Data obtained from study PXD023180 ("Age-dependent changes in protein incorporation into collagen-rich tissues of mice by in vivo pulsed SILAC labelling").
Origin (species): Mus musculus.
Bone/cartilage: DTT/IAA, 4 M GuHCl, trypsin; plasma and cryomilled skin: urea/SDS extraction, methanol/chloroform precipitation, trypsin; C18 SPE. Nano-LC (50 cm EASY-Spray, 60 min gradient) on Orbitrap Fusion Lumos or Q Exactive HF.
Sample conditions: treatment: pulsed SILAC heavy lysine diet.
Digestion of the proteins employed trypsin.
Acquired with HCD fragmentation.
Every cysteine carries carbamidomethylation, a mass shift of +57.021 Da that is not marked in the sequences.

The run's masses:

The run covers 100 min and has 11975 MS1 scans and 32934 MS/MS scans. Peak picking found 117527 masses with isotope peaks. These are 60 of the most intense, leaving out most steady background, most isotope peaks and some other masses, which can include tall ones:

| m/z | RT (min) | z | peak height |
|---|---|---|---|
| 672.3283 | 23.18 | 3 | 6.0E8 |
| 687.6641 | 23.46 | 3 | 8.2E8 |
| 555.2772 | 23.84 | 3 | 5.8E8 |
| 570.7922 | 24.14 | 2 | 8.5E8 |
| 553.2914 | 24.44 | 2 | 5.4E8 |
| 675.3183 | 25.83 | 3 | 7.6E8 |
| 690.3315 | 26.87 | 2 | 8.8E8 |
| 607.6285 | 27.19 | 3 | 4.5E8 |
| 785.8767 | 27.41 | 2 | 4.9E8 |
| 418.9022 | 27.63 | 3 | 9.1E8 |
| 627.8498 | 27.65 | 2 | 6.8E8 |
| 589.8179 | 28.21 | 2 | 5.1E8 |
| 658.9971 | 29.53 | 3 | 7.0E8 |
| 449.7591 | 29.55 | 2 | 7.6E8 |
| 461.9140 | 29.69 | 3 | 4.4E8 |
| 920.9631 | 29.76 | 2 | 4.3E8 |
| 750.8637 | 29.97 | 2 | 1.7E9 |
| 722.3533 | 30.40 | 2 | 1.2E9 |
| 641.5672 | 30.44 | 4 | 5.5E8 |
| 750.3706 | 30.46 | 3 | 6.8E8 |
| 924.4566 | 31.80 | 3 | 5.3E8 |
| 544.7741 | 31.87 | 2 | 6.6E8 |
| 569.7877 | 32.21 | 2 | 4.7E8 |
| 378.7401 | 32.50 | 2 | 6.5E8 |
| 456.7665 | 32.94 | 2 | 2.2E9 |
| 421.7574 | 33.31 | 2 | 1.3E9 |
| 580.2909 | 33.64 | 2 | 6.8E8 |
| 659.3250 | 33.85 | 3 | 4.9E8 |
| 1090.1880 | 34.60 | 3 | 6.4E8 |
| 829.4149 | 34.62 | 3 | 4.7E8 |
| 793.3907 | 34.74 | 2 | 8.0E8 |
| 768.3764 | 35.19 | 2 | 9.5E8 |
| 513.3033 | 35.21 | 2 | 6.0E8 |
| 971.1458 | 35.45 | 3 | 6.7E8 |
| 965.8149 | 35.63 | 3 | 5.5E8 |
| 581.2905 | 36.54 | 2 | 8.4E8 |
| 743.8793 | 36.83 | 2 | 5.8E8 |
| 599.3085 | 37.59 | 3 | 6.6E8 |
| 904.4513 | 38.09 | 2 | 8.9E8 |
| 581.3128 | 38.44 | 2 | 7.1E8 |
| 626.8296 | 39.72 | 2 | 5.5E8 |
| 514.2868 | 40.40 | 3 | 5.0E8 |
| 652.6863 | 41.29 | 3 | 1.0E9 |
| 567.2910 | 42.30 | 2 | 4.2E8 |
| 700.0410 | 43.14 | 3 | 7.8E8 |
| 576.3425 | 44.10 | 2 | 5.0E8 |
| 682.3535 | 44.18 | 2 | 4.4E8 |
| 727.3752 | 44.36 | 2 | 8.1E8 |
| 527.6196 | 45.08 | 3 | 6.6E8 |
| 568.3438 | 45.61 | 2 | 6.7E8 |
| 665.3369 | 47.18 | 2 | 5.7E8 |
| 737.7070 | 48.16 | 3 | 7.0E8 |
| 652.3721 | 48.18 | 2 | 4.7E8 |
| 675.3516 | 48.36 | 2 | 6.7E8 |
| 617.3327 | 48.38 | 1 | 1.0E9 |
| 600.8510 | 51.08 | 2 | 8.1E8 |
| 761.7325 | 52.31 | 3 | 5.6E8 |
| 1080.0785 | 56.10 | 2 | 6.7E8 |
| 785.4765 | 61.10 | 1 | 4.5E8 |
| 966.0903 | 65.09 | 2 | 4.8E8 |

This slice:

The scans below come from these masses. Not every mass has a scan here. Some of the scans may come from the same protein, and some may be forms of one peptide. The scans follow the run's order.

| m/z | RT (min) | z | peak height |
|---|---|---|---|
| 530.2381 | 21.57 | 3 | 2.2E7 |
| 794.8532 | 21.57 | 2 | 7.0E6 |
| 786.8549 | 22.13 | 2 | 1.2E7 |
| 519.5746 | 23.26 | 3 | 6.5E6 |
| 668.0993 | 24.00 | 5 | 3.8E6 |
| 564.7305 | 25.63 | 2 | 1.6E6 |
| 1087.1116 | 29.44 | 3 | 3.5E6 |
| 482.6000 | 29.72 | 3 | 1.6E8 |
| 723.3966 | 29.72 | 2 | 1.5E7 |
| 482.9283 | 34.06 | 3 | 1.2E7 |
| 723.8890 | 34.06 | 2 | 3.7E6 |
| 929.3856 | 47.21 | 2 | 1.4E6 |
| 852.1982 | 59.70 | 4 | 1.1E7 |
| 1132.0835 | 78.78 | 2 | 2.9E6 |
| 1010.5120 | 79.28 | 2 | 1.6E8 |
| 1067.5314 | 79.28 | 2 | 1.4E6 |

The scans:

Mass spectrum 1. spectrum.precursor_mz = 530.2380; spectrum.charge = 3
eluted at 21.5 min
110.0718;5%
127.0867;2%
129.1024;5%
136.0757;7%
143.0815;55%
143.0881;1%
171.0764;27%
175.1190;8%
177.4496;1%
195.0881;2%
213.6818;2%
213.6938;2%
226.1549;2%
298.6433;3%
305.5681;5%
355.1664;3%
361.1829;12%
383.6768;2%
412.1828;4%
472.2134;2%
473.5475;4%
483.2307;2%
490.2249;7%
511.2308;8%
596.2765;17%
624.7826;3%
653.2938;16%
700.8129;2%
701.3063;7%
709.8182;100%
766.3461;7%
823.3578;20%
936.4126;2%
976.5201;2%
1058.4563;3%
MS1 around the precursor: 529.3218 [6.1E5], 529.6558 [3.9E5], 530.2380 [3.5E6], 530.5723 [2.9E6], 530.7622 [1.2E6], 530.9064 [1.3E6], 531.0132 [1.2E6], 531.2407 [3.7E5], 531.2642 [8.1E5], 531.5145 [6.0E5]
Best match: GP[Oxidation]P[Oxidation]GPRGDP[Oxidation]GYEGER (75%)
From: Collagen alpha-1(VI) chain (Col6a1, Q04857), if the peptide is right
Annotated peaks: 136.0757 (imm Y), 143.0815 (a2), 171.0764 (b2), 175.1190 (y1), 361.1829 (y3), 383.6768 (b8²⁺), 412.1828 (y7²⁺), 472.2134 (y4-H2O), 473.5475 (y13³⁺), 490.2249 (y4), 511.2308 (y14³⁺), 596.2765 (P[Oxidation]GPRGD internal), 624.7826 (y11²⁺), 653.2938 (y5), 700.8129 (y13-H2O²⁺), 701.3063 (y13-NH3²⁺), 709.8182 (y13²⁺), 766.3461 (b8), 823.3578 (y7), 936.4126 (b10)

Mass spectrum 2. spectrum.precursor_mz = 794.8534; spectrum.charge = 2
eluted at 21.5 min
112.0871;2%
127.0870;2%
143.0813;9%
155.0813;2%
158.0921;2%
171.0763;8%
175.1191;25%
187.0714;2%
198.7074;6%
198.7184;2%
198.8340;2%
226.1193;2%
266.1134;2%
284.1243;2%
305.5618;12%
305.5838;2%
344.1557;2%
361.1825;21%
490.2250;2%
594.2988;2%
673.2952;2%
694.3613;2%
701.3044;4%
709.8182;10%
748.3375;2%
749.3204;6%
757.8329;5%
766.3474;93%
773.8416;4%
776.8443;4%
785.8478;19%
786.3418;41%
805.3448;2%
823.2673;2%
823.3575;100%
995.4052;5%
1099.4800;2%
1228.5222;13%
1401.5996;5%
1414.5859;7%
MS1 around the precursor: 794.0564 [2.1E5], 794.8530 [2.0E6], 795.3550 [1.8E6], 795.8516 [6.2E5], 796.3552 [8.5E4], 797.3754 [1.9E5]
Best match: GP[Oxidation]P[Oxidation]GPRGDP[Oxidation]GYEGER (75%)
From: Collagen alpha-1(VI) chain (Col6a1, Q04857), if the peptide is right
Annotated peaks: 112.0871 (imm R-NH3), 127.0870 (GP-CO internal), 143.0813 (a2), 155.0813 (GP internal), 158.0921 (y1-NH3), 171.0763 (b2), 175.1191 (y1), 187.0714 (EG internal), 266.1134 (b3-H2O), 284.1243 (b3), 344.1557 (y3-NH3), 361.1825 (y3), 490.2250 (y4), 594.2988 (b6), 701.3044 (y13-NH3²⁺), 709.8182 (y13²⁺), 748.3375 (b8-H2O), 749.3204 (b8-NH3), 757.8329 (y14-NH3²⁺), 766.3474 (b8), 785.8478 (p-H2O²⁺), 786.3418 (p-NH3²⁺), 805.3448 (y7-H2O), 823.3575 (y7), 995.4052 (y9), 1099.4800 (b11), 1228.5222 (b12), 1401.5996 (y13-NH3), 1414.5859 (b14)

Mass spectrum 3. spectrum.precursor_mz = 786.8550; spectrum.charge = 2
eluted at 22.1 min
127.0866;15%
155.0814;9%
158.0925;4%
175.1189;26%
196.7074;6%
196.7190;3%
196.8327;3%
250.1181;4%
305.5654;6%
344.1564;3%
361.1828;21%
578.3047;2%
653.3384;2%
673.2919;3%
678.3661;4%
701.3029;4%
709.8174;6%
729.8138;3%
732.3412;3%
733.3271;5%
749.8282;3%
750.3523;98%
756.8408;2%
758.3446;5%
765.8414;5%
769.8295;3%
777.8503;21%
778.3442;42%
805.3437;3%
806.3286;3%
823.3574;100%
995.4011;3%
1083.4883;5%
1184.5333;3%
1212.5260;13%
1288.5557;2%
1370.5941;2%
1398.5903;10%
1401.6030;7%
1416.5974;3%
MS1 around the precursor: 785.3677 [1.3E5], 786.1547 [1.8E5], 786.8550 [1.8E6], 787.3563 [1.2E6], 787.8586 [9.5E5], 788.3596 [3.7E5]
Best match: GPP[Oxidation]GPRGDP[Oxidation]GYEGER (75%)
From: Collagen alpha-1(VI) chain (Col6a1, Q04857), if the peptide is right
Annotated peaks: 127.0866 (a2), 155.0814 (b2), 158.0925 (y1-NH3), 175.1189 (y1), 250.1181 (b3-H2O), 344.1564 (y3-NH3), 361.1828 (y3), 578.3047 (b6), 701.3029 (y13-NH3²⁺), 709.8174 (y13²⁺), 732.3412 (b8-H2O), 733.3271 (b8-NH3), 749.8282 (y14-NH3²⁺), 750.3523 (b8), 758.3446 (y14²⁺), 777.8503 (p-H2O²⁺), 778.3442 (p-NH3²⁺), 805.3437 (y7-H2O), 806.3286 (y7-NH3), 823.3574 (y7), 995.4011 (y9), 1083.4883 (b11), 1184.5333 (a12), 1212.5260 (b12), 1288.5557 (y12-NH3), 1370.5941 (a14), 1398.5903 (b14), 1401.6030 (y13-NH3)

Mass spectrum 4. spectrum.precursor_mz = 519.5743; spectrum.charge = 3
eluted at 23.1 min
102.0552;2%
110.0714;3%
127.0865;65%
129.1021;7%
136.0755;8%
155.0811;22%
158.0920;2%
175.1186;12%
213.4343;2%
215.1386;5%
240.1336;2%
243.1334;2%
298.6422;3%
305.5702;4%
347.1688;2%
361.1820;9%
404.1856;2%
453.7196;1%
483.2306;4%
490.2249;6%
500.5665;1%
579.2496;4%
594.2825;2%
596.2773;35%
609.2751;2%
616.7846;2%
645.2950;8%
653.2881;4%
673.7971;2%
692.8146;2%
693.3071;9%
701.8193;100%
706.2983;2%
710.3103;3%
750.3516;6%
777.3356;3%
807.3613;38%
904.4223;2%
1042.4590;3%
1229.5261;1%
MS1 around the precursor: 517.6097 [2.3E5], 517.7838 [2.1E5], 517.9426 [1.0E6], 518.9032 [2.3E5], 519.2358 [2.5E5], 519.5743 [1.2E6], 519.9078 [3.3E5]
Best match: GPP[Oxidation]GPRGDPGYEGER (75%)
From: Collagen alpha-1(VI) chain (Col6a1, Q04857), if the peptide is right
Annotated peaks: 102.0552 (imm E), 127.0865 (a2), 136.0755 (imm Y), 155.0811 (b2), 158.0920 (y1-NH3), 175.1186 (y1), 240.1336 (a3), 361.1820 (y3), 404.1856 (y7²⁺), 490.2249 (y4), 500.5665 (y14³⁺), 596.2773 (P[Oxidation]GPRGD internal), 616.7846 (y11²⁺), 645.2950 (y12²⁺), 653.2881 (y5), 692.8146 (y13-H2O²⁺), 693.3071 (y13-NH3²⁺), 701.8193 (y13²⁺), 710.3103 (y6), 750.3516 (b8), 807.3613 (y7), 904.4223 (b10)

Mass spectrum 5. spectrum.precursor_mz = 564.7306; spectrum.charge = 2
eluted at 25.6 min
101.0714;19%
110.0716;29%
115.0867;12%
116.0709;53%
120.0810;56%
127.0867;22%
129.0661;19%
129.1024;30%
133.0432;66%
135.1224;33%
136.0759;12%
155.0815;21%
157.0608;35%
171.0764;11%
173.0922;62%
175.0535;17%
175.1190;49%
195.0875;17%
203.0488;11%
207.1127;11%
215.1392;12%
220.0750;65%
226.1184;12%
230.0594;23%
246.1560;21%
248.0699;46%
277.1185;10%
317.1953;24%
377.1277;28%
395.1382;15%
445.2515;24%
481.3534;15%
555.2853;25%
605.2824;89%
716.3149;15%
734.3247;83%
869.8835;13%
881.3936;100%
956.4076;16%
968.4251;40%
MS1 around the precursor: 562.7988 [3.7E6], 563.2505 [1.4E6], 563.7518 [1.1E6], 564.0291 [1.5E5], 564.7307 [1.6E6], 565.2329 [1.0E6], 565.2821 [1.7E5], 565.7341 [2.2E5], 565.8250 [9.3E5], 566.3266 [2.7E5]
Best match: CSFECQAAR (99%)
From: Collagen alpha-1(VI) chain (Col6a1, Q04857)
Annotated peaks: 101.0714 (imm Q), 120.0810 (imm F), 133.0432 (a1), 175.1190 (y1), 220.0750 (a2), 230.0594 (b2-H2O), 246.1560 (y2), 248.0699 (b2), 277.1185 (FE internal), 317.1953 (y3), 377.1277 (b3-H2O), 395.1382 (b3), 445.2515 (y4), 605.2824 (y5), 716.3149 (y6-H2O), 734.3247 (y6), 881.3936 (y7), 968.4251 (y8)

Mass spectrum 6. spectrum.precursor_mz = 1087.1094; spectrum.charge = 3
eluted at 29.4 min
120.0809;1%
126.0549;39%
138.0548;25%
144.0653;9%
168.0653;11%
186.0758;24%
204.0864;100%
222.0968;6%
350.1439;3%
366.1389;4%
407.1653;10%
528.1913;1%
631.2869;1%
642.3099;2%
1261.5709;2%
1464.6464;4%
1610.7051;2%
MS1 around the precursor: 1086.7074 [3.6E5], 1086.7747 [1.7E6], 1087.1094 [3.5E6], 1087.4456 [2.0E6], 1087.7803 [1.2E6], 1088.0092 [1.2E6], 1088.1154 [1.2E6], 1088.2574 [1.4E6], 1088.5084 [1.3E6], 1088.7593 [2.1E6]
Best match: unidentified

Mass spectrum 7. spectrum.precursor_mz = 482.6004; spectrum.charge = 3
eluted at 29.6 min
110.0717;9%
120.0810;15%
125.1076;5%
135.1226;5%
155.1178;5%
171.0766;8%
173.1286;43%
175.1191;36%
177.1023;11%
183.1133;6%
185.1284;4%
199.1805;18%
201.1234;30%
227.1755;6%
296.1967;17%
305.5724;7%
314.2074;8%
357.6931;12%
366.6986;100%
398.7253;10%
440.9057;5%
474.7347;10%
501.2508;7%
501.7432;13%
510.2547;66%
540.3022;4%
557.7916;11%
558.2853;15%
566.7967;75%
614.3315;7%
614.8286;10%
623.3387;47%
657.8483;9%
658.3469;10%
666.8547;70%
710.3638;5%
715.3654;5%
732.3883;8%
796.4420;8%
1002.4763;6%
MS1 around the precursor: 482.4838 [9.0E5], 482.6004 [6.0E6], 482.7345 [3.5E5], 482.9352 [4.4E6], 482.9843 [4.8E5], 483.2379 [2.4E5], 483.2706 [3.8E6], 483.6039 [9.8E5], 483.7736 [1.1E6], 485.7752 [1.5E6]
Best match: LSIIATDHTYRR (99%)
From: Collagen alpha-1(VI) chain (Col6a1, Q04857)
Annotated peaks: 110.0717 (imm H), 173.1286 (a2), 175.1191 (y1), 183.1133 (b2-H2O), 185.1284 (IA internal), 199.1805 (II-CO internal), 201.1234 (b2), 227.1755 (II internal), 296.1967 (b3-H2O), 314.2074 (b3), 357.6931 (y5-H2O²⁺), 366.6986 (y5²⁺), 474.7347 (y7²⁺), 501.2508 (y8-H2O²⁺), 501.7432 (y8-NH3²⁺), 510.2547 (y8²⁺), 557.7916 (y9-H2O²⁺), 558.2853 (b10²⁺), 566.7967 (y9²⁺), 614.3315 (y10-H2O²⁺), 614.8286 (y10-NH3²⁺), 623.3387 (y10²⁺), 657.8483 (y11-H2O²⁺), 658.3469 (y11-NH3²⁺), 666.8547 (y11²⁺), 715.3654 (y5-NH3), 732.3883 (y5), 1002.4763 (y8-NH3)

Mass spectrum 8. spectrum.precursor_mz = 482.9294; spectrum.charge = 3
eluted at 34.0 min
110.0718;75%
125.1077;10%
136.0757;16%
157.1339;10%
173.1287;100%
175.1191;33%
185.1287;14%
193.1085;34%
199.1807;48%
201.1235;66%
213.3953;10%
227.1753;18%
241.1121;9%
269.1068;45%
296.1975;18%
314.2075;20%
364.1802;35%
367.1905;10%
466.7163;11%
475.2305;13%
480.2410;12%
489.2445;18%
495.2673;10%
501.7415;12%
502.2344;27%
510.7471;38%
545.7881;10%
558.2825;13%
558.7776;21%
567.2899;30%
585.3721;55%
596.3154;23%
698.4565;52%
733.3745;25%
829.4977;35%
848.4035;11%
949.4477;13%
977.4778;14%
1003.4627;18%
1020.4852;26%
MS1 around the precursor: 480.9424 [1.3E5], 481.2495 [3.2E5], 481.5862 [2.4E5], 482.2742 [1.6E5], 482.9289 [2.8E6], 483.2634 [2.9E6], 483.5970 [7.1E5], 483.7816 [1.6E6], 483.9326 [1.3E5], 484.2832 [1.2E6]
Relative to scan 7, the neutral mass is about 0.99 Da heavier. Shared peaks include that scan's b2, b3 and y1. Shifted by that mass, divided by the ion's charge: scan 7's y5 to 733.3745, y5²⁺ to 367.1905, y7²⁺ to 475.2305, y8²⁺ to 510.7471, y9²⁺ to 567.2899.
Best match: LSIIATDHTYR[Deamidated]R (90%)
From: Collagen alpha-1(VI) chain (Col6a1, Q04857)
Annotated peaks: 110.0718 (imm H), 136.0757 (imm Y), 157.1339 (IA-CO internal), 173.1287 (a2), 175.1191 (y1), 185.1287 (IA internal), 199.1807 (II-CO internal), 201.1235 (b2), 227.1753 (II internal), 296.1975 (b3-H2O), 314.2075 (b3), 367.1905 (y5²⁺), 466.7163 (y7-NH3²⁺), 475.2305 (y7²⁺), 495.2673 (y3), 501.7415 (y8-H2O²⁺), 502.2344 (y8-NH3²⁺), 510.7471 (y8²⁺), 558.7776 (y9-NH3²⁺), 567.2899 (y9²⁺), 596.3154 (y4), 733.3745 (y5), 848.4035 (y6), 949.4477 (y7), 1003.4627 (y8-NH3), 1020.4852 (y8)

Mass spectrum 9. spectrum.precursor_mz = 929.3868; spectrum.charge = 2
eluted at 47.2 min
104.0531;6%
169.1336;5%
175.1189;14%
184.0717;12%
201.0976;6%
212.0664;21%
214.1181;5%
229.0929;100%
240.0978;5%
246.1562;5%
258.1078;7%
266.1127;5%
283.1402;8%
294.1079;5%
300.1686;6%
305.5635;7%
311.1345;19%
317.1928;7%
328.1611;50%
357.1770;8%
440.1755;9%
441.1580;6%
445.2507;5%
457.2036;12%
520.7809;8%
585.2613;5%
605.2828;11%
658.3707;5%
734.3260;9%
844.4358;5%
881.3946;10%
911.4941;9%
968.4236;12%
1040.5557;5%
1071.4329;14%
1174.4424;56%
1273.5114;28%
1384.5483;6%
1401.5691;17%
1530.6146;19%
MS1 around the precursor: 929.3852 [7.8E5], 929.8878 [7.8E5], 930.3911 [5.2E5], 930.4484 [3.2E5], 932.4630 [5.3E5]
Against scan 5, the neutral mass is about 729.31 Da heavier. Shared peaks include that scan's y1, y2, y3, y4, y5, y6, y7 and y8.
Best match: NVEQVCCSFECQAAR (99%)
From: Collagen alpha-1(VI) chain (Col6a1, Q04857)
Annotated peaks: 175.1189 (y1), 214.1181 (b2), 246.1562 (y2), 300.1686 (y3-NH3), 317.1928 (y3), 445.2507 (y4), 605.2828 (y5), 734.3260 (y6), 881.3946 (y7), 968.4236 (y8)

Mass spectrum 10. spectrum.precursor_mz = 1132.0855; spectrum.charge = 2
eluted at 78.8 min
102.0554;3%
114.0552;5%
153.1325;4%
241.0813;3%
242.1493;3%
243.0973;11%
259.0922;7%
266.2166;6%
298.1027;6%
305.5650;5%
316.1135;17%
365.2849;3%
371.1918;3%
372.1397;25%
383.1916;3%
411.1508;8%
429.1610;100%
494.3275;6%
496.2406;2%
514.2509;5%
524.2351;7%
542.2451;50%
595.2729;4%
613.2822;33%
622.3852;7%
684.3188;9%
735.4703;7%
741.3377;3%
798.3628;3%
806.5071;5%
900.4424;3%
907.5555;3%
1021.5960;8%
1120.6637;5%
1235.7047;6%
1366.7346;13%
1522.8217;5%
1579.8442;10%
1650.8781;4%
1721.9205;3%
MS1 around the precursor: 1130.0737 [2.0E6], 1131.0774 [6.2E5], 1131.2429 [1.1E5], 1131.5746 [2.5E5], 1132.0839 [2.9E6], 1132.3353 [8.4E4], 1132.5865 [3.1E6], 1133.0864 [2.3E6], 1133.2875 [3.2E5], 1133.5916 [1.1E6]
Best match: SRDAEEVISQTIDTIVDMIK (50%)
From: Collagen alpha-1(VI) chain (Col6a1, Q04857), if the peptide is right
Annotated peaks: 102.0554 (imm E), 900.4424 (b8)

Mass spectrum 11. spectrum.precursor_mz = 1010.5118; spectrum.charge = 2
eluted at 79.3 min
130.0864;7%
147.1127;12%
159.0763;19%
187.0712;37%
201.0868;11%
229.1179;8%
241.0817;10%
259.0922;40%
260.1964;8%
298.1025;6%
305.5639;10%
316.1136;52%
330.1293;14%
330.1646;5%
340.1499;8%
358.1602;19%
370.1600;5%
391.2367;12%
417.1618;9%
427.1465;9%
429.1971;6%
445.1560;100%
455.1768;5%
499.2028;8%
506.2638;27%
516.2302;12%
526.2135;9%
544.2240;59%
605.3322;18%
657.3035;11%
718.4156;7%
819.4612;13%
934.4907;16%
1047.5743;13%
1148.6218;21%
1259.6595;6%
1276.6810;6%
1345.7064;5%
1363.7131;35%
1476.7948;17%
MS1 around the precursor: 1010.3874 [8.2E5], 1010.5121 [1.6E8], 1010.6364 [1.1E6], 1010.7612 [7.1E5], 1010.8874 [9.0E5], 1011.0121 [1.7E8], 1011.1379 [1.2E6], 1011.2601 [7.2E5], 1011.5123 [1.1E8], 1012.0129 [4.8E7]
Best match: DAEEVISQTIDTIVDMIK (99%)
From: Collagen alpha-1(VI) chain (Col6a1, Q04857)
Annotated peaks: 130.0864 (y1-NH3), 147.1127 (y1), 159.0763 (a2), 187.0712 (b2), 201.0868 (AE internal), 229.1179 (EV internal), 241.0817 (EE-H2O internal), 259.0922 (EE internal), 260.1964 (y2), 298.1025 (b3-H2O), 316.1136 (b3), 330.1293 (AEE internal), 330.1646 (TID internal), 340.1499 (EEV-H2O internal), 358.1602 (EEV internal), 391.2367 (y3), 417.1618 (a4), 427.1465 (b4-H2O), 429.1971 (AEEV internal), 445.1560 (b4), 506.2638 (y4), 516.2302 (a5), 526.2135 (b5-H2O), 544.2240 (b5), 605.3322 (y5), 657.3035 (b6), 718.4156 (y6), 819.4612 (y7), 934.4907 (y8), 1047.5743 (y9), 1148.6218 (y10), 1259.6595 (y11-NH3), 1276.6810 (y11), 1345.7064 (y12-H2O), 1363.7131 (y12), 1476.7948 (y13)

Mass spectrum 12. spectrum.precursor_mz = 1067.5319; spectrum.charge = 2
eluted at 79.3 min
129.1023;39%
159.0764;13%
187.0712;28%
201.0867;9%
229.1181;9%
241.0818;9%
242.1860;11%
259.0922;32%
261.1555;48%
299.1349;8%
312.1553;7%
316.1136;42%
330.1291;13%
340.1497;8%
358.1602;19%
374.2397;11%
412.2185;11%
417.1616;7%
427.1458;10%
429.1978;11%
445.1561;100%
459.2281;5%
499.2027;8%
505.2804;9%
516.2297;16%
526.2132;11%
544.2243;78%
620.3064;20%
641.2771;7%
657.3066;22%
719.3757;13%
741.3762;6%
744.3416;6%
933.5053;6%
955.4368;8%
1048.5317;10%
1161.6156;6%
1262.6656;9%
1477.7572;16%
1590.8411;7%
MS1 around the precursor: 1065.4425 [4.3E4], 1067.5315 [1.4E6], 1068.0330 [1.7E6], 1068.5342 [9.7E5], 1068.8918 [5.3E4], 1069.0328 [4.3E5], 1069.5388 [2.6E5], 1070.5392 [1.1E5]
Against scan 11, this peptide measures about 114.04 Da heavier. Recurring here: that scan's b2, b3, b4, b5 and b6. Moved by the same mass: scan 11's y1 to 261.1555 (y2 here), y2 to 374.2397 (y3 here), y3 to 505.2804 (y4 here), y4 to 620.3064 (y5 here), y5 to 719.3757 (y6 here).
Best match: DAEEVISQTIDTIVDMIKN (99%)
From: Collagen alpha-1(VI) chain (Col6a1, Q04857)
Annotated peaks: 159.0764 (a2), 187.0712 (b2), 201.0867 (AE internal), 229.1181 (EV internal), 241.0818 (EE-H2O internal), 242.1860 (IK internal), 259.0922 (EE internal), 261.1555 (y2), 316.1136 (b3), 330.1291 (AEE internal), 340.1497 (EEV-H2O internal), 358.1602 (EEV internal), 374.2397 (y3), 417.1616 (a4), 427.1458 (b4-H2O), 429.1978 (AEEV internal), 445.1561 (b4), 459.2281 (IVDM internal), 505.2804 (y4), 516.2297 (a5), 526.2132 (b5-H2O), 544.2243 (b5), 620.3064 (y5), 657.3066 (b6), 719.3757 (y6), 744.3416 (b7), 933.5053 (y8), 955.4368 (b9-H2O), 1048.5317 (y9), 1161.6156 (y10), 1262.6656 (y11), 1477.7572 (y13), 1590.8411 (y14)

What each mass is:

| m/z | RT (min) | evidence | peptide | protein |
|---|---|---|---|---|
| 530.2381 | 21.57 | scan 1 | GP[Oxidation]P[Oxidation]GPRGDP[Oxidation]GYEGER (uncertain) | Col6a1, if the peptide is right |
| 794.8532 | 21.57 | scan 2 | GP[Oxidation]P[Oxidation]GPRGDP[Oxidation]GYEGER (uncertain) | Col6a1, if the peptide is right |
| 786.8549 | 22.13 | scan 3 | GPP[Oxidation]GPRGDP[Oxidation]GYEGER (uncertain) | Col6a1, if the peptide is right |
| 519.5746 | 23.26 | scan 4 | GPP[Oxidation]GPRGDPGYEGER (uncertain) | Col6a1, if the peptide is right |
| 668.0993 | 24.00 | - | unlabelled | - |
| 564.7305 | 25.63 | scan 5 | CSFECQAAR | Col6a1 |
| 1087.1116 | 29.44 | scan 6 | unlabelled | - |
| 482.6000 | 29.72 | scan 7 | LSIIATDHTYRR | Col6a1 |
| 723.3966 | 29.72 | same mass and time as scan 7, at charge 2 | LSIIATDHTYRR | Col6a1 |
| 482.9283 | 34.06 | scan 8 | LSIIATDHTYR[Deamidated]R | Col6a1 |
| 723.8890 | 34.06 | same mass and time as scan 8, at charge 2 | LSIIATDHTYR[Deamidated]R | Col6a1 |
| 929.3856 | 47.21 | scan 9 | NVEQVCCSFECQAAR | Col6a1 |
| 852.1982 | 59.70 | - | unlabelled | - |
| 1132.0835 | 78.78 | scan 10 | SRDAEEVISQTIDTIVDMIK (uncertain) | Col6a1, if the peptide is right |
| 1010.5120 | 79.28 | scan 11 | DAEEVISQTIDTIVDMIK | Col6a1 |
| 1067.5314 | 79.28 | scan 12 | DAEEVISQTIDTIVDMIKN | Col6a1 |

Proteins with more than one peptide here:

- Scans 5, 7, 8, 9, 11 and 12: 5 peptides of Collagen alpha-1(VI) chain (Col6a1, Q04857). These scans cover residues 199-210 and 222-255 of its 1025 residues. Scans 1, 2, 3, 4 and 10 may belong here too.